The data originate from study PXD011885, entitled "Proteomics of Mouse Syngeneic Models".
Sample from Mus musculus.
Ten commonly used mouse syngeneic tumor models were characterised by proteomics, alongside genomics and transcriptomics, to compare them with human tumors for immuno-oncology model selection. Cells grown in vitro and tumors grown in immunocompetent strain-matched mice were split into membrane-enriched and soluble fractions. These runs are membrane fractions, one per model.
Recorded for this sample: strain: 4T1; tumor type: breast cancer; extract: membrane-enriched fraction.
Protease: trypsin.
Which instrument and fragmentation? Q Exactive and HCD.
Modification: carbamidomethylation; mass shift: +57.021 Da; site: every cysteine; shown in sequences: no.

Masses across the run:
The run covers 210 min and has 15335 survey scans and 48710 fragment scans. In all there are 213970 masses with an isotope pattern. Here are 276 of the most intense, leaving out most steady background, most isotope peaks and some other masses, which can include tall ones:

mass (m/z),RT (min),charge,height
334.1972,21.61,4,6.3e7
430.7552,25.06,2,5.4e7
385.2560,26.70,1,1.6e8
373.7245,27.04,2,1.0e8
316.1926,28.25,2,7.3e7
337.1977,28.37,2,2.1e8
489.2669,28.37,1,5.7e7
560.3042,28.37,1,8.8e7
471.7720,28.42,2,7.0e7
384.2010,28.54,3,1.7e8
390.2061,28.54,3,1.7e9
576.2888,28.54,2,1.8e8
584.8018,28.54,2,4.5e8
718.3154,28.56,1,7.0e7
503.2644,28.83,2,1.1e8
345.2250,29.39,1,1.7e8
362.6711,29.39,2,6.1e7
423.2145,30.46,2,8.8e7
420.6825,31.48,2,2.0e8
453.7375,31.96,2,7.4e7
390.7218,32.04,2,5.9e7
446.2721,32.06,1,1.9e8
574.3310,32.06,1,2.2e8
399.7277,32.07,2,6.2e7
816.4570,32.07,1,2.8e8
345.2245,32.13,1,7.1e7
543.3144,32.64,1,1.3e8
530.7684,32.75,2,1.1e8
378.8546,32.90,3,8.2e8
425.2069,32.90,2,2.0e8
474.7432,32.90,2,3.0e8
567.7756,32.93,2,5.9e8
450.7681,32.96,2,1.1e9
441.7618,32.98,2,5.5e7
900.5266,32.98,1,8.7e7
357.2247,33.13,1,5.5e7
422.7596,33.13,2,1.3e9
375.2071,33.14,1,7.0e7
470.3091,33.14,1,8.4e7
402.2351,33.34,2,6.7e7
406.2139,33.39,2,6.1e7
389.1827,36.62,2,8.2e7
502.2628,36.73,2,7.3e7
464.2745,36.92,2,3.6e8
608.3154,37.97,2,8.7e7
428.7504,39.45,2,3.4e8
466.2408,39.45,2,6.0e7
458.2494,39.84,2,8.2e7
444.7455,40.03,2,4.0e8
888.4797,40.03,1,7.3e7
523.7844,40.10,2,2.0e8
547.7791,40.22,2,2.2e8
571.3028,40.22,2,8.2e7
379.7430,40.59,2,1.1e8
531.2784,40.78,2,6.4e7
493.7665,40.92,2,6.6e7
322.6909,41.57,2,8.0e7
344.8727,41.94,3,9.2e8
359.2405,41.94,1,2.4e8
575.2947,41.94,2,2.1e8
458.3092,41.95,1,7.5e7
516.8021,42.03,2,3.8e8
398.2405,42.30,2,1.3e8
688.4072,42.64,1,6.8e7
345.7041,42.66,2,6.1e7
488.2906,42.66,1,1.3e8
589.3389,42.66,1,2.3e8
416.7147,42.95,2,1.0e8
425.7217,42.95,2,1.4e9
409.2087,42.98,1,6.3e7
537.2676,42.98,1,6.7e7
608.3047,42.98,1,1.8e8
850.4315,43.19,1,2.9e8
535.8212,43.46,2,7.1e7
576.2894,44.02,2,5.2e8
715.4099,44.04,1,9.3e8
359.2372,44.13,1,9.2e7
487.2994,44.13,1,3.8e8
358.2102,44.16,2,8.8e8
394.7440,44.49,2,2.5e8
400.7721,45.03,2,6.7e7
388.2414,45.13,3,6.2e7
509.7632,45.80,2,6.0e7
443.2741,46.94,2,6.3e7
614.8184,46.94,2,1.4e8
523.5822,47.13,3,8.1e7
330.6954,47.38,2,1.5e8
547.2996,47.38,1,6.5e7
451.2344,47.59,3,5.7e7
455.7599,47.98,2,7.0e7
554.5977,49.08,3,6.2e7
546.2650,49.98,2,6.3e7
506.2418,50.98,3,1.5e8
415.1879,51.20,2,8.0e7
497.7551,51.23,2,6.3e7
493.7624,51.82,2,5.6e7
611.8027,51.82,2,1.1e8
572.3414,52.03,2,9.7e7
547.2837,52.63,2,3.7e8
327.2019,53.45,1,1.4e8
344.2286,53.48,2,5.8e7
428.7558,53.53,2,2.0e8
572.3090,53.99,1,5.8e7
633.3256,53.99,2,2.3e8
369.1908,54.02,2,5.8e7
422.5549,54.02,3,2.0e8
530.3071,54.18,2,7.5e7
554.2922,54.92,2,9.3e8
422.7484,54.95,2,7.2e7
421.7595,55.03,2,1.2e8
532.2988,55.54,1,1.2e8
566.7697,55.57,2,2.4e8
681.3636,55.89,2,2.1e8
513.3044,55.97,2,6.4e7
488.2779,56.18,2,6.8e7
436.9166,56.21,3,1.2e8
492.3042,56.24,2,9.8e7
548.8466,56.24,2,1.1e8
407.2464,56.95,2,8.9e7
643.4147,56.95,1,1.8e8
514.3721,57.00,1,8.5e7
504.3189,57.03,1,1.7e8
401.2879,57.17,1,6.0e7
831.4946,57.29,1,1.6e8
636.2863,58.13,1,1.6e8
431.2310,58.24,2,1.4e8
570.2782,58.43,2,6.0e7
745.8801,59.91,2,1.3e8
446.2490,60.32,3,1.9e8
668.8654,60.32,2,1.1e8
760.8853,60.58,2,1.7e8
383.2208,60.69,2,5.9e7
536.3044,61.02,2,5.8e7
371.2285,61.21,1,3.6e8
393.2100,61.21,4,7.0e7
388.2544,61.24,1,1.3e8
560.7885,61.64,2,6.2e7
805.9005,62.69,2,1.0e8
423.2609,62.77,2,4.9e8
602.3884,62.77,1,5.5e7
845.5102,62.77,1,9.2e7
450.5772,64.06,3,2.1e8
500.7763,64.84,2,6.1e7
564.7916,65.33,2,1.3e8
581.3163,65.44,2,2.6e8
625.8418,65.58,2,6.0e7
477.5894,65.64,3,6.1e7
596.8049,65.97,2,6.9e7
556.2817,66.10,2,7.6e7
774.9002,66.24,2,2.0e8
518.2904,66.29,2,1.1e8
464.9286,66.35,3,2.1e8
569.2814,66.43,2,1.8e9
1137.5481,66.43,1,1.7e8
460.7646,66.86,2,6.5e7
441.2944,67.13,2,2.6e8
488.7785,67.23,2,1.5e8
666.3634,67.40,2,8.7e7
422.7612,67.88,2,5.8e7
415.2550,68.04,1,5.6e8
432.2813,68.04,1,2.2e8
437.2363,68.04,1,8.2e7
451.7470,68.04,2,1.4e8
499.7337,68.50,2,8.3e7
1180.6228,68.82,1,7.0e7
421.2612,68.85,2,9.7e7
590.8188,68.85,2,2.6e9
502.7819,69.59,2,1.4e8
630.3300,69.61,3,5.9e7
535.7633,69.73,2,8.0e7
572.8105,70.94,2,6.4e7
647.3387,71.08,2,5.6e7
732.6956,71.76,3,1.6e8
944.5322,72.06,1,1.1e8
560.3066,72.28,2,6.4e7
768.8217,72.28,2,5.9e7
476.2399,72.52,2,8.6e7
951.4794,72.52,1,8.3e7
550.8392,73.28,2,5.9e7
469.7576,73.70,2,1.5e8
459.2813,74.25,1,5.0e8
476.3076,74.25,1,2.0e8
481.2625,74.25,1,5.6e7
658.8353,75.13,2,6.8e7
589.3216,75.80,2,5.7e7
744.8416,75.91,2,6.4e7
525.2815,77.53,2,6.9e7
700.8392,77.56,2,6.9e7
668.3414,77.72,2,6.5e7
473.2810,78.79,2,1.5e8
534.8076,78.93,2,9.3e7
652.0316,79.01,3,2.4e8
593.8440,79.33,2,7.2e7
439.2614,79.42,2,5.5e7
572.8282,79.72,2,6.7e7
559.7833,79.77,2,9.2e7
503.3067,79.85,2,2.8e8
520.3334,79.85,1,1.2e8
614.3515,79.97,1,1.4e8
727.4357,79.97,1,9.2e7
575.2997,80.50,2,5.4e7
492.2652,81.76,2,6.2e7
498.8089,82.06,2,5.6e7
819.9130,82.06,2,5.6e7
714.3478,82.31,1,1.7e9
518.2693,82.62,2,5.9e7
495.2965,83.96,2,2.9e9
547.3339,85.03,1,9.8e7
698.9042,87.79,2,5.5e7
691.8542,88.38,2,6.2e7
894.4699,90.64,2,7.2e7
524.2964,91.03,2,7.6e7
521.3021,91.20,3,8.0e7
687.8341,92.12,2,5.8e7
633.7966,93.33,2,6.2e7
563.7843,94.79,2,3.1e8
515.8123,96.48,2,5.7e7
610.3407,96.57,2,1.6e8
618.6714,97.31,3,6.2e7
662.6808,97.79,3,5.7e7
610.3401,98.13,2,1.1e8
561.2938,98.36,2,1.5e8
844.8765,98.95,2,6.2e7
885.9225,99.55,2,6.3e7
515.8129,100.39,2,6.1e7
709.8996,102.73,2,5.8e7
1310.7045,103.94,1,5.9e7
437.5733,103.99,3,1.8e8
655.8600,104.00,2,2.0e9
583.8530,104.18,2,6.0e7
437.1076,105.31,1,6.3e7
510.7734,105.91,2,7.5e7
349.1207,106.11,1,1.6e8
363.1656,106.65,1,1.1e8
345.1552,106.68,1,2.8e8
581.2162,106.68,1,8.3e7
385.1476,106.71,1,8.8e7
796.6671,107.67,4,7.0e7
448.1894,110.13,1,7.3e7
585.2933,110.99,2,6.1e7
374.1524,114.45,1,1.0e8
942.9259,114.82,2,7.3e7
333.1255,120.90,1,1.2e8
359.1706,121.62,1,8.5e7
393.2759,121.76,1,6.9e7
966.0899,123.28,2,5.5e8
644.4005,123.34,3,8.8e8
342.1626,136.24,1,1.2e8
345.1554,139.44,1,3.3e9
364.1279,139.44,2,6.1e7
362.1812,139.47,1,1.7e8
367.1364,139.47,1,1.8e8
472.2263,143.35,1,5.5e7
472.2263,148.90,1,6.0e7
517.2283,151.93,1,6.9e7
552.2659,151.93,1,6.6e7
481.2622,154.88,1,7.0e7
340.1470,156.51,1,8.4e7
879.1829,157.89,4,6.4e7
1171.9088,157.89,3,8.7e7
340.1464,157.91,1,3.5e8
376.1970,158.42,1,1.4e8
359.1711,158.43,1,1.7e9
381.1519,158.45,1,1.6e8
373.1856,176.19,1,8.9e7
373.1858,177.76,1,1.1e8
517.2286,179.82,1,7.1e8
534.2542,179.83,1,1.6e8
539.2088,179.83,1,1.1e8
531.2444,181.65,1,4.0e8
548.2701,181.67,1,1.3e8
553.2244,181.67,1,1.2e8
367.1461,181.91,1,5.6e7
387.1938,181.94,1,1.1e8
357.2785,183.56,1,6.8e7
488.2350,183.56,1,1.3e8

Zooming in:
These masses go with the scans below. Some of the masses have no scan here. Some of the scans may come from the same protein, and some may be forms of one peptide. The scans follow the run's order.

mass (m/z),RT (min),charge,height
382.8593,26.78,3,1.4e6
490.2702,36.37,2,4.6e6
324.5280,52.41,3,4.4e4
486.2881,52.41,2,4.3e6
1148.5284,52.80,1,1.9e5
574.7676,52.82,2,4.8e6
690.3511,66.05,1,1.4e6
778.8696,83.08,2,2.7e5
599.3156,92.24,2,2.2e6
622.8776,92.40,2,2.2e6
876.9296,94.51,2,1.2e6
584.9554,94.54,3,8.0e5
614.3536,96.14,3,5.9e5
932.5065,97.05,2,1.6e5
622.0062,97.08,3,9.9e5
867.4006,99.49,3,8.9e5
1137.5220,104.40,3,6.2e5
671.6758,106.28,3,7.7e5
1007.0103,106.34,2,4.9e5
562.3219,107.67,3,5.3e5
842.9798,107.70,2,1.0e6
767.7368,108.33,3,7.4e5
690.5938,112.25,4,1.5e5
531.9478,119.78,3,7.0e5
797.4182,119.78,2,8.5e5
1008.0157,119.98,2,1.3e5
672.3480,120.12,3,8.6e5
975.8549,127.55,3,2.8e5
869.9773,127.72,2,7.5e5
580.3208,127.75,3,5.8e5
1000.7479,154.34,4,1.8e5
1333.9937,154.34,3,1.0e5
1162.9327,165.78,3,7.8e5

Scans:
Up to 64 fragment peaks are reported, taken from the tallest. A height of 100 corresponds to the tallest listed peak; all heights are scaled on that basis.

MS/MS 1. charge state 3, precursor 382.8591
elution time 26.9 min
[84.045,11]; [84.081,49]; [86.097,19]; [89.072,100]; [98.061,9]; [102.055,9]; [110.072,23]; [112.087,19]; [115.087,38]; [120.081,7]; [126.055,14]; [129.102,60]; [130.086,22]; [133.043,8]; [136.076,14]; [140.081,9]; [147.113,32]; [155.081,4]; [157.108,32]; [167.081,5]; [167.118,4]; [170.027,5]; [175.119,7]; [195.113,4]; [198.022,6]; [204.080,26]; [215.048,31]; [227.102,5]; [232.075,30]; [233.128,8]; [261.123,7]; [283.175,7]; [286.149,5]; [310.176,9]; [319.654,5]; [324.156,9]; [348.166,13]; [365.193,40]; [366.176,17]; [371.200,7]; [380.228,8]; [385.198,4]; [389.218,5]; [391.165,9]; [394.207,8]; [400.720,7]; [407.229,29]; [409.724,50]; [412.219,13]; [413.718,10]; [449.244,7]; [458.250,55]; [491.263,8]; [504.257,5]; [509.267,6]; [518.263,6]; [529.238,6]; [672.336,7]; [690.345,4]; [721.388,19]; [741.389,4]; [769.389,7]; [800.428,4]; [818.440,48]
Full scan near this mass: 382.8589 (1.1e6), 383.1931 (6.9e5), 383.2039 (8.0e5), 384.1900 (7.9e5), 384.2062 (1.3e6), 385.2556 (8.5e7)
Potential peptides:
1. ACPPGKEPYK [high, 99%]
Peak labels:
129.10: y1-H2O
458.25: y8²⁺
409.72: y7²⁺
84.08: imm. K-NH3
818.44: y7
147.11: y1
232.08: b2
407.23: y3
204.08: a2
130.09: y1-NH3
721.39: y6
136.08: imm. Y
412.22: int PGKE
84.05: imm. E-H2O
310.18: y2
102.06: imm. E
380.23: int PPGK
133.04: imm. C(cam)
400.72: y7-H2O²⁺
449.24: y8-H2O²⁺
283.18: int PGK
672.34: int PGKEPY
518.26: y4-H2O
389.22: y3-H2O
800.43: y7-H2O

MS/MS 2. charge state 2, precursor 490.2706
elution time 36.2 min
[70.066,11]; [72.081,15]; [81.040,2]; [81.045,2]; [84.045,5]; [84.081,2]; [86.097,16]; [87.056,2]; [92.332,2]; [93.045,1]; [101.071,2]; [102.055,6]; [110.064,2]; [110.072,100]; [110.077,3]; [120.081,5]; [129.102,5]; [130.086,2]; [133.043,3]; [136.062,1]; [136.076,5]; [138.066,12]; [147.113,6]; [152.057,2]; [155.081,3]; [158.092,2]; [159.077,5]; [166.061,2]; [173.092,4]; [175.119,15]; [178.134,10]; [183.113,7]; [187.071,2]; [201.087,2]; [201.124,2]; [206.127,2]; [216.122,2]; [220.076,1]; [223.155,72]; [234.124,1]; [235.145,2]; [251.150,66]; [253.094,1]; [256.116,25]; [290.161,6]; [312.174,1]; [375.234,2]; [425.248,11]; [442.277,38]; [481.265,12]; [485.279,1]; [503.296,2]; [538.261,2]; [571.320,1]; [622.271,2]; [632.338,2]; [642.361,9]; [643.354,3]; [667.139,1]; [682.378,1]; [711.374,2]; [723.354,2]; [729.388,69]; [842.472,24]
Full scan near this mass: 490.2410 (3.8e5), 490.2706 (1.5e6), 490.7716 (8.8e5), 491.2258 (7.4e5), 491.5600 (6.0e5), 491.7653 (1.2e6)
Potential peptides:
1. HLSAEPGLR [high, 99%]
Peak labels:
110.07: imm. H
223.16: a2
729.39: y7
251.15: b2
442.28: y4
842.47: y8
86.10: imm. L/I
175.12: y1
481.27: prec-H2O²⁺
425.25: y4-NH3
70.07: imm. P
642.36: y6
183.11: int LS-H2O
102.06: imm. E
159.08: int SA
84.05: imm. E-H2O
173.09: int AE-CO
155.08: int PG
538.26: b5
201.09: int AE
201.12: int LS
158.09: y1-NH3
711.37: y7-H2O
571.32: y5

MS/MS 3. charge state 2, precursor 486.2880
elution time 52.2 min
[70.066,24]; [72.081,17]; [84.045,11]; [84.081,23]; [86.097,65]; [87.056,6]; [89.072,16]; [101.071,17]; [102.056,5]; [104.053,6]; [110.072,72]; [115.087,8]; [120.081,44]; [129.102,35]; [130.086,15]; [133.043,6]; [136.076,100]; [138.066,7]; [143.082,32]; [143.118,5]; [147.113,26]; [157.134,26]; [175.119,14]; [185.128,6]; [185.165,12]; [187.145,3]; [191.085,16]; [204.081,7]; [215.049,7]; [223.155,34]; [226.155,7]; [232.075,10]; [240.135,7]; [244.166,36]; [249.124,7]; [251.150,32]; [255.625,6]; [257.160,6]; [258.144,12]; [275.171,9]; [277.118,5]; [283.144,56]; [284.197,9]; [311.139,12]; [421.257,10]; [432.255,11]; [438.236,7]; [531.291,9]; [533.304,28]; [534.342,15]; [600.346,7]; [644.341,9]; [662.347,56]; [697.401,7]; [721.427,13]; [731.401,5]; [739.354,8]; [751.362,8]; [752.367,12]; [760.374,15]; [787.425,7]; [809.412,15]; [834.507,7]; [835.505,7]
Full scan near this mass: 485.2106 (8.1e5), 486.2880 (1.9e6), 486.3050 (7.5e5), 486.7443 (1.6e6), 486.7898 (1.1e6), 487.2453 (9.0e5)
Potential peptides:
1. HLGLLYQK [high, 99%]
Peak labels:
136.08: imm. Y
110.07: imm. H
86.10: imm. L/I
129.10: y1-H2O
223.16: a2
251.15: b2
147.11: y1
84.08: imm. K-NH3
101.07: imm. Q
534.34: b5
130.09: y1-NH3
721.43: y6
258.14: y2-NH3
84.05: imm. Q-NH3
421.26: b4
284.20: int LGL
275.17: y2
697.40: b6
835.51: y7 isotope
438.24: y3
834.51: y7
257.16: y2-H2O

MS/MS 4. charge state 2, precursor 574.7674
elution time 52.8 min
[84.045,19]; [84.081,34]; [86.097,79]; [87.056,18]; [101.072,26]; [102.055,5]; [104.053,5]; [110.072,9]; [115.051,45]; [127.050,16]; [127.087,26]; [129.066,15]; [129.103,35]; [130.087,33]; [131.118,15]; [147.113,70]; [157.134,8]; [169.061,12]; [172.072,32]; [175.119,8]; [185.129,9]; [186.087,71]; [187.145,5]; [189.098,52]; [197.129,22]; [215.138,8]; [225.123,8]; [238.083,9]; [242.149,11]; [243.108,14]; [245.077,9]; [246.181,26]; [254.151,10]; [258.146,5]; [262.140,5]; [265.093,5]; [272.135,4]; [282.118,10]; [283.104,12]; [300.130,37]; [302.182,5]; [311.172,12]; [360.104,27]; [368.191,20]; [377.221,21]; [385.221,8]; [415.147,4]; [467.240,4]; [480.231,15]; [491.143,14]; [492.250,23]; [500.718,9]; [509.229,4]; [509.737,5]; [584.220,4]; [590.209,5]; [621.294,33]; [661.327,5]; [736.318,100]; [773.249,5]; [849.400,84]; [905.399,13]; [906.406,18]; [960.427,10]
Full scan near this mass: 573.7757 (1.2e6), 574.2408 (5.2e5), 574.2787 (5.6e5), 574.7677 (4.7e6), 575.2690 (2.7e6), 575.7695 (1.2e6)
Potential peptides:
1. GGGQLDEDMVK [high, 99%]
Peak labels:
736.32: y6
849.40: y7
86.10: imm. L/I
186.09: int GQ
147.11: y1
115.05: b2
300.13: b4
129.10: y1-H2O
84.08: imm. K-NH3
130.09: y1-NH3
621.29: y5
172.07: b3
360.10: int DED
246.18: y2
101.07: imm. Q
492.25: y4
377.22: y3
84.05: imm. E-H2O
87.06: a2
480.23: y8-H2O²⁺
243.11: int GGQ
491.14: int DEDM
283.10: b4-NH3
242.15: int QL
282.12: b4-H2O
960.43: y8-NH3
245.08: int DE
104.05: imm. M
102.06: imm. E
272.14: a4
509.23: y9-NH3²⁺

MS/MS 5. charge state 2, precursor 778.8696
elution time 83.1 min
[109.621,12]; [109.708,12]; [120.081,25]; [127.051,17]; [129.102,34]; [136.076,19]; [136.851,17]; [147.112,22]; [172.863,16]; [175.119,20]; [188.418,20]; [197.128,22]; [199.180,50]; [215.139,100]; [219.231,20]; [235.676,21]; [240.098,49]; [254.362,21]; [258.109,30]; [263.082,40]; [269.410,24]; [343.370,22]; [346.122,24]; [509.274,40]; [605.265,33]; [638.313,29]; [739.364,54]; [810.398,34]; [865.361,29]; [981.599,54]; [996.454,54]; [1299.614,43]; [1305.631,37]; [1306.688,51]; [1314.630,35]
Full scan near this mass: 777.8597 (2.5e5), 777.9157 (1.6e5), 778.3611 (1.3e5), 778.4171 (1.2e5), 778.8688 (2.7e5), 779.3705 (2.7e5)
Potential peptides:
1. ELGNFDAATESFQK [fairly high, 90%]
Peak labels:
215.14: a2
996.45: y9
739.36: y6
509.27: y4
129.10: y1-H2O
810.40: y7
258.11: int DAA
638.31: y5
120.08: imm. F
147.11: y1

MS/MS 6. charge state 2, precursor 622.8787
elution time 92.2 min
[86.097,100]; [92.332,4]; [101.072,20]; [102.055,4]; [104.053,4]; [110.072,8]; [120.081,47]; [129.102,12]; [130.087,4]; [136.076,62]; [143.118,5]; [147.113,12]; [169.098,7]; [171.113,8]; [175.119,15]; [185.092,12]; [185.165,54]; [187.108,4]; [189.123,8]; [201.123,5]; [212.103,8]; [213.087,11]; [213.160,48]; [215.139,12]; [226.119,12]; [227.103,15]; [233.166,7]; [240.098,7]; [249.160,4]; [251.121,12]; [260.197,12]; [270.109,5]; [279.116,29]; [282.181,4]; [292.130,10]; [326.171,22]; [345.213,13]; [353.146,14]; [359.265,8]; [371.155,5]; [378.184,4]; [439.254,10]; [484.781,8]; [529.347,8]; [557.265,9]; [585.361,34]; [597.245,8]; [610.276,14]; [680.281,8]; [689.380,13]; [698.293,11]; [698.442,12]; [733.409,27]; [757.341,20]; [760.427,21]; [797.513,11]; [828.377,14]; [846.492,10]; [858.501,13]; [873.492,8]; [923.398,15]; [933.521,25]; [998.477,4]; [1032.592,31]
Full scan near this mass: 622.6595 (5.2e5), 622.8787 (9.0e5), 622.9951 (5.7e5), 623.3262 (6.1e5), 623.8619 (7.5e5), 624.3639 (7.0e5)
Potential peptides:
1. LVVSLGTTDVLK [high, 99%]
Peak labels:
86.10: imm. L/I
185.17: a2
213.16: b2
1032.59: y10
733.41: y7
933.52: y9
129.10: y1-H2O
260.20: y2
147.11: y1
846.49: y8
359.27: y3
130.09: y1-NH3

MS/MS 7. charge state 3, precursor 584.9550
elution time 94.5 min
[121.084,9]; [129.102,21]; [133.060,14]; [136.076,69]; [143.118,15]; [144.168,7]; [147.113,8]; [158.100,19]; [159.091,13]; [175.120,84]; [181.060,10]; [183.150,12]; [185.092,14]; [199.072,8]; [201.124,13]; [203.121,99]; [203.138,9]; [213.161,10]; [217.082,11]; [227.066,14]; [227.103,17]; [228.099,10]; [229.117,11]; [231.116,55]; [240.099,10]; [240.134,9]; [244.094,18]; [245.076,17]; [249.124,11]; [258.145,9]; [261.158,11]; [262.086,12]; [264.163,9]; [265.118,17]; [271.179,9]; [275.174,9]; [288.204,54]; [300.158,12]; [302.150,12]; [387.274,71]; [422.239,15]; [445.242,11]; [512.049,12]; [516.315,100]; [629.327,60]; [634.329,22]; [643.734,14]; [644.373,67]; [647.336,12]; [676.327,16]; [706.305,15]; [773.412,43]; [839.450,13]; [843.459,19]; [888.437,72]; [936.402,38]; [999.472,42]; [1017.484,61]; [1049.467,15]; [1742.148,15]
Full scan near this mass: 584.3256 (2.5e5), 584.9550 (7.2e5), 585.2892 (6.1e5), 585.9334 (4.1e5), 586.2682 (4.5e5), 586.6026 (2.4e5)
Potential peptides:
1. MVLGSTFEDEQEVIR [high, 99%]
Peak labels:
516.32: y4
203.12: a2
175.12: y1
888.44: y7
387.27: y3
644.37: y5
1017.48: y8
231.12: b2
288.20: y2
773.41: y6
999.47: y8-H2O
245.08: int ED
227.07: int ED-H2O
201.12: int EV-CO
217.08: int ED-CO
229.12: int EV
249.12: int TF
213.16: int VL
258.15: int LGS
271.18: y2-NH3
240.13: int LGS-H2O

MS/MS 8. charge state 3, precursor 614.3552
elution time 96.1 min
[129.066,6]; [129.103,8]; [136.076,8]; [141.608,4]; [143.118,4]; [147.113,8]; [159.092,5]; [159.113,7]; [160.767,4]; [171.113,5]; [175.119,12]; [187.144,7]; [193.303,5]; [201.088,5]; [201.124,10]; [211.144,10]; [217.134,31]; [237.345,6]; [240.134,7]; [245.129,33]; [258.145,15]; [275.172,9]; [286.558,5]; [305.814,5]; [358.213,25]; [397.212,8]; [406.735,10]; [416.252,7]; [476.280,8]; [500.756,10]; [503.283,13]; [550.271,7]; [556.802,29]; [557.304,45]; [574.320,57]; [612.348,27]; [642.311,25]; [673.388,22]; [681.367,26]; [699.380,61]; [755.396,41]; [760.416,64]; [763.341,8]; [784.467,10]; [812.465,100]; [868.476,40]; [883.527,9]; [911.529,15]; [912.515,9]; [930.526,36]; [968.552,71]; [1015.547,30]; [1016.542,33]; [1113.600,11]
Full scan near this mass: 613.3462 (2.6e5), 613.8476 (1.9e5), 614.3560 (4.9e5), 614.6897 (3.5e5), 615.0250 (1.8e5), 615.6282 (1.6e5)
Potential peptides:
1. RLQVDSLVGLSVAEVQK [high, 99%]
Peak labels:
812.47: b7
968.55: b9
760.42: y7
699.38: b6
574.32: y5
930.53: y9
612.35: b5
681.37: b6-H2O
673.39: y6
911.53: b8
258.15: y2-NH3
503.28: y4
784.47: a7
406.74: b7²⁺
201.12: int SL
275.17: y2
912.52: y9-H2O
147.11: y1
129.10: y1-H2O
201.09: int AE
171.11: int GL
143.12: int GL-CO

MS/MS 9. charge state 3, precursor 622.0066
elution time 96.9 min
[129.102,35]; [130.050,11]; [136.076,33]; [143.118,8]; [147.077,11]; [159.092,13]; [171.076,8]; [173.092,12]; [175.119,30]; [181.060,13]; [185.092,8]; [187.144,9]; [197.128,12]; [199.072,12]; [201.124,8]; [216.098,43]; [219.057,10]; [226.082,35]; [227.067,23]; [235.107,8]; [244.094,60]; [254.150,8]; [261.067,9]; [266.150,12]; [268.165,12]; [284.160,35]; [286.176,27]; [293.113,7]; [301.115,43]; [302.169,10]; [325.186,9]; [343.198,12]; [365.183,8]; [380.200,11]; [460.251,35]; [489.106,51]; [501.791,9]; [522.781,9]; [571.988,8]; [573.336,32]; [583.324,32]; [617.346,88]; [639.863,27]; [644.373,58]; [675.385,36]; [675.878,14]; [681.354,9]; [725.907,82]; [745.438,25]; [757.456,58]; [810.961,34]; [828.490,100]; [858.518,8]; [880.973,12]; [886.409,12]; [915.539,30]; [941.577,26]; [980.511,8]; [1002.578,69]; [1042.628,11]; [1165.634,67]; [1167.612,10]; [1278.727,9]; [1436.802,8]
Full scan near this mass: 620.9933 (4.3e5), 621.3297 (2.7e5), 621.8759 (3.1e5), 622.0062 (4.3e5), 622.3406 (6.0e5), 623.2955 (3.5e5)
Potential peptides:
1. NEGITALYSGLKPTMIR [high, 99%]
Peak labels:
617.35: y5
725.91: y13²⁺
1002.58: y9
1165.63: y10
244.09: b2
301.12: b3
216.10: a2
675.39: y12²⁺
226.08: b2-H2O
810.96: y15²⁺
136.08: imm. Y
583.32: y10²⁺
915.54: y8
175.12: y1
639.86: y11²⁺
286.18: int ITA
745.44: y6
227.07: b2-NH3
268.17: int ITA-H2O
173.09: int TA
343.20: int GITA
1278.73: y11
501.79: y9²⁺
681.35: b7-H2O
858.52: y7

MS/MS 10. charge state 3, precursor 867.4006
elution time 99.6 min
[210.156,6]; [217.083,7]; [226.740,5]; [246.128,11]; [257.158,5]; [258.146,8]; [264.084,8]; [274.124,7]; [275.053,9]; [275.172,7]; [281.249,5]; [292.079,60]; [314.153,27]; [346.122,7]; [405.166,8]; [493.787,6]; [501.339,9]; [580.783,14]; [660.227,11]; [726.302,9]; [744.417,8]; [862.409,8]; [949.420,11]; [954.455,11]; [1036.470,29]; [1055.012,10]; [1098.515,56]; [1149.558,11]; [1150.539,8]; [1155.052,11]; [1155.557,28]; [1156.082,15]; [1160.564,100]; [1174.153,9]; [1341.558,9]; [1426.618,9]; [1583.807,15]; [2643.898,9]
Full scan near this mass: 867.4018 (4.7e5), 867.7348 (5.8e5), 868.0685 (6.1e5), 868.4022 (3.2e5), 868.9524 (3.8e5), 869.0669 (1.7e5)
Potential peptides: none found

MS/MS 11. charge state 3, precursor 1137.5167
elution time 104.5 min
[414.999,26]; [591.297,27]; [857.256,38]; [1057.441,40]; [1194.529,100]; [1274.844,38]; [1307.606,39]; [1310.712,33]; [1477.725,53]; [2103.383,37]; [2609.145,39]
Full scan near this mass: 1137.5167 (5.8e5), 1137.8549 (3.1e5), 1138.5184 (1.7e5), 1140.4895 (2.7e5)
Potential peptides:
1. ETGGTEGTGDAVLGEN[+0.9840]VSEEGLLSQECVSEVEK [low, 50%]
2. ETGGTEGTGDAVLGENVSEEGLLSQECVSEVEK isolated at M+1 [very low, 5%]
The extra dalton could be deamidation or an isotope peak.
Peak labels (first sequence):
1194.53: y10
1477.73: y13
1057.44: b12-H2O
1307.61: y11
591.30: y5

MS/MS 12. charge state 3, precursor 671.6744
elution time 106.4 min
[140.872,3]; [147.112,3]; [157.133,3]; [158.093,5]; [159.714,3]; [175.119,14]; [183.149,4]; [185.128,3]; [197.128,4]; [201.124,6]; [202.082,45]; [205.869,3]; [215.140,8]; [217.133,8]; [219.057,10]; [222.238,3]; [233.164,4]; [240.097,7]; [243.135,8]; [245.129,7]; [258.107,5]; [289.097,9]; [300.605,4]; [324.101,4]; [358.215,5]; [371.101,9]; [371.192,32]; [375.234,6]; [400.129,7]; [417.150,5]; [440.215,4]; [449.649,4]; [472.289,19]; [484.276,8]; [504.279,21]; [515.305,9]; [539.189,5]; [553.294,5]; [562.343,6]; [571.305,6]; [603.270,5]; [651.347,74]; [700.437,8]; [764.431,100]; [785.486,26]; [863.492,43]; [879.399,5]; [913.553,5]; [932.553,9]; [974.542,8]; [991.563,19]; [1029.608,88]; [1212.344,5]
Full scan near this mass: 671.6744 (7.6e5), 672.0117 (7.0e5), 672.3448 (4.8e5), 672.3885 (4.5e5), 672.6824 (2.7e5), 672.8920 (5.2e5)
Potential peptides:
1. IEQLSYCQQVLFETVR [high, 99%]
Peak labels:
764.43: y6
651.35: y5
863.49: y7
371.19: b3
504.28: y4
991.56: y8
175.12: y1
289.10: int CQ
974.54: y8-NH3
215.14: a2
484.28: b4
243.14: b2
240.10: int EQ-H2O
375.23: y3
571.31: b5
201.12: int LS
539.19: int SYCQ
358.22: y3-NH3
258.11: int EQ
553.29: b5-H2O
158.09: y1-NH3
324.10: int YC

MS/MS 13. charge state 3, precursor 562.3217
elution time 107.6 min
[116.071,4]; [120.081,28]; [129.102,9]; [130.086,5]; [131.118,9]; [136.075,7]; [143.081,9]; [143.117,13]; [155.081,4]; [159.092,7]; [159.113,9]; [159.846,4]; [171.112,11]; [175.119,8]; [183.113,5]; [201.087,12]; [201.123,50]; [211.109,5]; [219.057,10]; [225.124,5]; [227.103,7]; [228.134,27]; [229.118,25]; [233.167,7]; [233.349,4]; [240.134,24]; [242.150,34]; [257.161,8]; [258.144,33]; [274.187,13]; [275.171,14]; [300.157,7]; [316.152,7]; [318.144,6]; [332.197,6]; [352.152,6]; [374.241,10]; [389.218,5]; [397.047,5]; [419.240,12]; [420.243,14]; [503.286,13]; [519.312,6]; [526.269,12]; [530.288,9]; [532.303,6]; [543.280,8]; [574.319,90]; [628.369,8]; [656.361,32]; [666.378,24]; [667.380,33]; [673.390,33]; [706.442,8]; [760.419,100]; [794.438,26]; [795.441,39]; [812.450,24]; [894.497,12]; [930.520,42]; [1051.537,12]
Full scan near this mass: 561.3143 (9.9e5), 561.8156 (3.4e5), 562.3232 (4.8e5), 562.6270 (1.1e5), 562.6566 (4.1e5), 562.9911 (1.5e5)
Compared with scan 8, the neutral mass is about 156.10 Da lighter. The peaks in common include that scan's y2, y4, y5, y6, y7 and y9. Shifted by that mass: that scan's b6 to 543.28 (b5 here), b7 to 656.36 (b6 here), b9 to 812.45 (b8 here).
Potential peptides:
1. LQVDSLVGLSVAEVQK [high, 99%]
Peak labels:
760.42: y7
574.32: y5
201.12: int SL
930.52: y9
242.15: b2
258.14: y2-NH3
673.39: y6
656.36: b6
228.13: int QV
794.44: b8-H2O
229.12: int EV
812.45: b8
275.17: y2
143.12: int GL-CO
503.29: y4
201.09: int AE
171.11: int GL
374.24: y3
129.10: y1-H2O
628.37: a6
257.16: y2-H2O
543.28: b5
316.15: int DSL
300.16: int VAE
225.12: b2-NH3
183.11: int SL-H2O
130.09: y1-NH3
211.11: int EV-H2O

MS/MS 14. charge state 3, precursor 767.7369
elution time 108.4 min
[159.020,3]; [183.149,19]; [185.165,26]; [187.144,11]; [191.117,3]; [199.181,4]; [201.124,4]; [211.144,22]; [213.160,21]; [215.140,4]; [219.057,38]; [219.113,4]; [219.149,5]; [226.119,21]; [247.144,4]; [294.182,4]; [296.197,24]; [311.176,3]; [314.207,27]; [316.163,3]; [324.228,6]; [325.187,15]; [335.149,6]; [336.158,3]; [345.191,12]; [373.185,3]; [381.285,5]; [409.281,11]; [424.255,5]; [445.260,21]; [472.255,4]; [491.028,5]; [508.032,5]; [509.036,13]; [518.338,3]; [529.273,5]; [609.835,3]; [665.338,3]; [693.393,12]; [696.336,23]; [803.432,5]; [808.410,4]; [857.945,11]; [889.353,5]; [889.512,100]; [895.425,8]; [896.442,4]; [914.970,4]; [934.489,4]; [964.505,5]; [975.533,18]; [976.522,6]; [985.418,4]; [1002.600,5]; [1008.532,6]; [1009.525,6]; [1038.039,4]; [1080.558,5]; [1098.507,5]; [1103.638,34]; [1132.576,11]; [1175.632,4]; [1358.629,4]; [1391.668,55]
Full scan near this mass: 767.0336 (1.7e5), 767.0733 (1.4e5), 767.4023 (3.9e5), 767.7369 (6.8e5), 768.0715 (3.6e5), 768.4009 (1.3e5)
Potential peptides: no confident match

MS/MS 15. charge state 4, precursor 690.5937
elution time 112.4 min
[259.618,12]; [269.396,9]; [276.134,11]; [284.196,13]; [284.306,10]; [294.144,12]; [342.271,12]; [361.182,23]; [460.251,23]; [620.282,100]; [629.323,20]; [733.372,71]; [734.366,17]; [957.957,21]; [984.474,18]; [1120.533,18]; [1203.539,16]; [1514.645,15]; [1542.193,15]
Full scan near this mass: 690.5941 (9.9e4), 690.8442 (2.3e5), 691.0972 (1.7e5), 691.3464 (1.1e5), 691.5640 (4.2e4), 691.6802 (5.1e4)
Potential peptides:
1. DVLHQNFEGYKPEVQELICVADR [low, 60%]
Peak labels:
620.28: y5
733.37: y6
460.25: y4
361.18: y3
1203.54: b10

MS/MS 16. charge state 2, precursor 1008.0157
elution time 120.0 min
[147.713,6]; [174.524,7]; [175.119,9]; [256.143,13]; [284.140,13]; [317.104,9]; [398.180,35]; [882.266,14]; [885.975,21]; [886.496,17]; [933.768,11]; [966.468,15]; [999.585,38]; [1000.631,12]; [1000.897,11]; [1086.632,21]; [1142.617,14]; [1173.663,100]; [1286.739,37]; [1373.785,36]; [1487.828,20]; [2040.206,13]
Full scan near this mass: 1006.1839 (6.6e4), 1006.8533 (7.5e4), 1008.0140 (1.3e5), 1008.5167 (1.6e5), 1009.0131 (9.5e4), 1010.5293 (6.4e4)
Potential peptides:
1. EDPWNSISSGALTGAVLAAR [fairly high, 90%]
Peak labels:
1173.66: y13
999.59: y11
1286.74: y14
1373.79: y15
398.18: int PWN
1086.63: y12
885.98: y18²⁺
1487.83: y16
284.14: int PW
256.14: int PW-CO
175.12: y1

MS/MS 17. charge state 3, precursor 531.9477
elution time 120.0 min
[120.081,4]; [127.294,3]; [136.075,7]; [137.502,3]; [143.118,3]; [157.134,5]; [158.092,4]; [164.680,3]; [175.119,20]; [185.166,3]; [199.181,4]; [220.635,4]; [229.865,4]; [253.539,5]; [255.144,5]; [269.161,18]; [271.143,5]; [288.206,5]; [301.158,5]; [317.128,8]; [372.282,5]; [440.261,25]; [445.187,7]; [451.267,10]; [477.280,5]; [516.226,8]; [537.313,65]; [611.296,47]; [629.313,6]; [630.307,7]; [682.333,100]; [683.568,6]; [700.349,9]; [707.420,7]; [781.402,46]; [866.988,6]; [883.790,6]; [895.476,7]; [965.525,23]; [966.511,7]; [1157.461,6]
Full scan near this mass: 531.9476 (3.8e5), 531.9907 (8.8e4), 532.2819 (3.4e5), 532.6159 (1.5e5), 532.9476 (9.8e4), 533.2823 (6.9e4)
Potential peptides:
1. MNAQAIALVACYLR [high, 99%]
Peak labels:
682.33: y5
611.30: y4
781.40: y6
965.53: y8
175.12: y1
451.27: y3
700.35: b7
516.23: b5
317.13: b3
895.48: b9-NH3
966.51: b10-NH3
445.19: b4
136.08: imm. Y
629.31: b6
271.14: int AQA
288.21: y2
158.09: y1-NH3

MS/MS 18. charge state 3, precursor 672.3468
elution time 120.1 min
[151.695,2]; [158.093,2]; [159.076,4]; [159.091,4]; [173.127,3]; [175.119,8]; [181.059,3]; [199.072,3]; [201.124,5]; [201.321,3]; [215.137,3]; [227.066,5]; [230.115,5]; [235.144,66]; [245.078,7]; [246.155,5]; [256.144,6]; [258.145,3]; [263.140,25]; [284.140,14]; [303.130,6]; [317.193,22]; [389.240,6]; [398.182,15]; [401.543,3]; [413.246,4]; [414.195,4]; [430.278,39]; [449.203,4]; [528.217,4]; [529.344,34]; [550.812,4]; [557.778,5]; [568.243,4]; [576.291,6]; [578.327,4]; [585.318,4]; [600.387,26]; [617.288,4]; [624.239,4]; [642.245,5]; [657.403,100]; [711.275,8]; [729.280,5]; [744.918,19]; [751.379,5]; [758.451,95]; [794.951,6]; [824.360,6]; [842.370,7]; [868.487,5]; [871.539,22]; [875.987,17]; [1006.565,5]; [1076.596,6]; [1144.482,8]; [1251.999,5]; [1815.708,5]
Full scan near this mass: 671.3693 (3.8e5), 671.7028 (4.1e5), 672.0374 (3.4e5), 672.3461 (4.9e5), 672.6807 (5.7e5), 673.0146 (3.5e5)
Potential peptides:
1. EDPWNSISSGALTGAVLAAR [high, 99%]
Peak labels:
657.40: y7
758.45: y8
430.28: y4
529.34: y5
600.39: y6
317.19: y3
871.54: y9
398.18: int PWN
284.14: int PW
175.12: y1
711.28: b6-H2O
1144.48: b11
245.08: b2
842.37: b7
824.36: b7-H2O
256.14: int PW-CO
303.13: int SSGA
246.16: y2
201.12: int SI
729.28: b6
642.25: b5
230.12: int TGA
227.07: b2-H2O
159.09: imm. W
624.24: b5-H2O
528.22: b4
159.08: int TG
413.25: y4-NH3
578.33: y13-H2O²⁺
215.14: int LT
173.13: int SI-CO
158.09: y1-NH3

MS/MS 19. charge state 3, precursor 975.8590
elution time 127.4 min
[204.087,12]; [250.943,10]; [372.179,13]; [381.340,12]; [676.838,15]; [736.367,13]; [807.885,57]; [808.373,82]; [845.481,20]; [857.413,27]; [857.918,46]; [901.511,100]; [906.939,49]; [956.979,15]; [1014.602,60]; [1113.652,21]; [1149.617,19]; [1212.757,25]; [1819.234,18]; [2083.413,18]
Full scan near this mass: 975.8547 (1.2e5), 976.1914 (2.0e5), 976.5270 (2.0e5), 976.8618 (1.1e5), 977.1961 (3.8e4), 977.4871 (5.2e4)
Potential peptides:
1. [+42.0106]-TDLEKPSITGHMFDVVVIGGGISGLAAAK [fairly high, 90%]
Peak labels:
901.51: y11
1014.60: y12
807.89: b14²⁺
906.94: b16²⁺
857.92: b15²⁺ isotope
857.41: b15²⁺
1113.65: y13
676.84: b12²⁺
372.18: b3

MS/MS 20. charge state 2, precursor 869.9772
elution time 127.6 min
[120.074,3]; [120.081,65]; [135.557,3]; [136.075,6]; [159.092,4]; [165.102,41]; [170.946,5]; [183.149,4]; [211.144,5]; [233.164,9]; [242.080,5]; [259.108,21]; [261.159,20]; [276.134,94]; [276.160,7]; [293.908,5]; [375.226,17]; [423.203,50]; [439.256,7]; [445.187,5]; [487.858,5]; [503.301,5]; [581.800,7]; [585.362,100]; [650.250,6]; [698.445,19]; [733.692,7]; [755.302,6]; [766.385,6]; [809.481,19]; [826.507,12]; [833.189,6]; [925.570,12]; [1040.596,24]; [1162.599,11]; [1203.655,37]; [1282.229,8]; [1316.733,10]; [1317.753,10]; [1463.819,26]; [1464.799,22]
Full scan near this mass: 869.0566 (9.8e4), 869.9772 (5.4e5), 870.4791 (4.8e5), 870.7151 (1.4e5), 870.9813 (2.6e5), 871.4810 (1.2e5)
Potential peptides:
1. FQFLYDVQLPIVEK [high, 99%]
Peak labels:
585.36: y5
276.13: b2
120.08: imm. F
423.20: b3
1203.66: y10
1463.82: b12
1040.60: y9
259.11: b2-NH3
261.16: int FL
698.45: y6
809.48: y7-NH3
375.23: y3
925.57: y8
826.51: y7
1316.73: y11
233.16: int FL-CO
276.16: y2
439.26: int PIVE
136.08: imm. Y
211.14: int LP
183.15: int LP-CO

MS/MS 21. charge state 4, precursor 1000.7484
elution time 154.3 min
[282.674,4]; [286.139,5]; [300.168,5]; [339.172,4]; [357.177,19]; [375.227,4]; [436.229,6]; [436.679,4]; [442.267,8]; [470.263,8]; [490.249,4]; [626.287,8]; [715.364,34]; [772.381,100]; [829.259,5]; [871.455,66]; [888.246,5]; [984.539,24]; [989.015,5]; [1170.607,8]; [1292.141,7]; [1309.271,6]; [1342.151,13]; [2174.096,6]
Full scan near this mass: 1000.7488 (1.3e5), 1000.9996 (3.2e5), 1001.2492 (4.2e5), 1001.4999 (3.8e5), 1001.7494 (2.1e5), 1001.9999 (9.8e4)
Potential peptides:
1. ALGDIPLSYLCDFSPQDLHSVPSSVMWLVGPQDLDK [fairly high, 90%]
Peak labels:
772.38: y7
871.46: y8
715.36: y6
984.54: y9
357.18: b4
1170.61: y10
442.27: a5
470.26: b5
436.23: y8²⁺
286.14: int LGD
989.02: y18-H2O²⁺
300.17: int WL
490.25: y4
339.17: b4-H2O
375.23: y3

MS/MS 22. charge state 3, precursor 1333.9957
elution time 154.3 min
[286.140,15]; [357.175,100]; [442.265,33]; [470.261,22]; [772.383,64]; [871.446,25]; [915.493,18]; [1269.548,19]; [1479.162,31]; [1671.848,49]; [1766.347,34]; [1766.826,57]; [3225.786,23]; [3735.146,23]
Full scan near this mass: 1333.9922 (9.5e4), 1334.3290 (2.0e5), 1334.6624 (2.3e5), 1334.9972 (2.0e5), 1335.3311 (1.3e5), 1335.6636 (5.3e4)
Same neutral mass as scan 21, at another charge and at about the same time. Recurring here: scan 21's b4, b5, y7 and y8.
Potential peptides:
1. ALGDIPLSYLCDFSPQDLHSVPSSVMWLVGPQDLDK [low, 60%]
Peak labels:
357.18: b4
772.38: y7
1671.85: y15
442.27: a5
871.45: y8
470.26: b5
286.14: int LGD

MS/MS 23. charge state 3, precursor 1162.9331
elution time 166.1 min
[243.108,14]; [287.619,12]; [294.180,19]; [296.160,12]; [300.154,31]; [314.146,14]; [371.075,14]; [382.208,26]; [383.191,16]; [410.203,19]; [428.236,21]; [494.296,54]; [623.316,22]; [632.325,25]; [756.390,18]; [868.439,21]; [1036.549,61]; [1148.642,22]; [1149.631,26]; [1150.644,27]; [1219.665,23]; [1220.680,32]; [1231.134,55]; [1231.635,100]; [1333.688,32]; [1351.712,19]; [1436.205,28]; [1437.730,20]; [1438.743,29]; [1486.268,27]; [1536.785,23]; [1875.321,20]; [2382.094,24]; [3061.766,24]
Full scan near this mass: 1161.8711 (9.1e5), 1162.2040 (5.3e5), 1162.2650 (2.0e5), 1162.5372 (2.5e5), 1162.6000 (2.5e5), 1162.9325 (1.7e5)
Potential peptides: unassigned

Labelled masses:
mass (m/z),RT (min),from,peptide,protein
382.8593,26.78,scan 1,ACPPGKEPYK,Msln
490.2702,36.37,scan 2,HLSAEPGLR,Lmf2
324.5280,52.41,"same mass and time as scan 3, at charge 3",HLGLLYQK,Msln
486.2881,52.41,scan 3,HLGLLYQK,Msln
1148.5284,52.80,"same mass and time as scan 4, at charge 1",GGGQLDEDMVK,Msln
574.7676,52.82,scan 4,GGGQLDEDMVK,Msln
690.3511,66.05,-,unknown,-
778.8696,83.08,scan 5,ELGNFDAATESFQK,Ttc13
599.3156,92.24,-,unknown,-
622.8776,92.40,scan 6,LVVSLGTTDVLK,Cyp20a1
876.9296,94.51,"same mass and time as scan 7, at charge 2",MVLGSTFEDEQEVIR,Cyp20a1
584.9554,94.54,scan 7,MVLGSTFEDEQEVIR,Cyp20a1
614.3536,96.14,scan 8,RLQVDSLVGLSVAEVQK,Msln
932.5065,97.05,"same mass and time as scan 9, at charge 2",NEGITALYSGLKPTMIR,Slc25a15
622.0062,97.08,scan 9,NEGITALYSGLKPTMIR,Slc25a15
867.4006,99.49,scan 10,unknown,-
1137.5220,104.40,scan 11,ETGGTEGTGDAVLGEN[+0.9840]VSEEGLLSQECVSEVEK (uncertain),"Akap1, if the peptide is right"
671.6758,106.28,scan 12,IEQLSYCQQVLFETVR,Cyp20a1
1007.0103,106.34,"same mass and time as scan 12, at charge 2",IEQLSYCQQVLFETVR,Cyp20a1
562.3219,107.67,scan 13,LQVDSLVGLSVAEVQK,Msln
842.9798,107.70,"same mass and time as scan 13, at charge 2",LQVDSLVGLSVAEVQK,Msln
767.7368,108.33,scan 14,unknown,-
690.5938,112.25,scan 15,DVLHQNFEGYKPEVQELICVADR (uncertain),"Ttc13, if the peptide is right"
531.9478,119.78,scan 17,MNAQAIALVACYLR,Msln
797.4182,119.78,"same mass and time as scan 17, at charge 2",MNAQAIALVACYLR,Msln
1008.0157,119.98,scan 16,EDPWNSISSGALTGAVLAAR,Timm17b
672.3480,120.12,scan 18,EDPWNSISSGALTGAVLAAR,Timm17b
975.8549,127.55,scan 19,[+42.0106]-TDLEKPSITGHMFDVVVIGGGISGLAAAK,Maoa
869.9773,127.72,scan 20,FQFLYDVQLPIVEK,Mthfd1l
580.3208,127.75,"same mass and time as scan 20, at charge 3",FQFLYDVQLPIVEK,Mthfd1l
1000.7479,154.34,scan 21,ALGDIPLSYLCDFSPQDLHSVPSSVMWLVGPQDLDK,Msln
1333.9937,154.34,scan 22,ALGDIPLSYLCDFSPQDLHSVPSSVMWLVGPQDLDK (uncertain),"Msln, if the peptide is right"
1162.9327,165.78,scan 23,unknown,-

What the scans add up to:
- Scans 1, 3, 4, 8, 13, 17 and 21: 7 peptides of Mesothelin (Msln, Q61468). These scans cover residues 303-312, 409-469, 474-481 and 527-543 of its 625 residues. Scan 22 may belong here too.
- Scans 6, 7 and 12: 3 peptides of Cytochrome P450 20A1 (Cyp20a1, Q8BKE6). These scans cover residues 77-88, 179-193 and 320-335 of its 462 residues.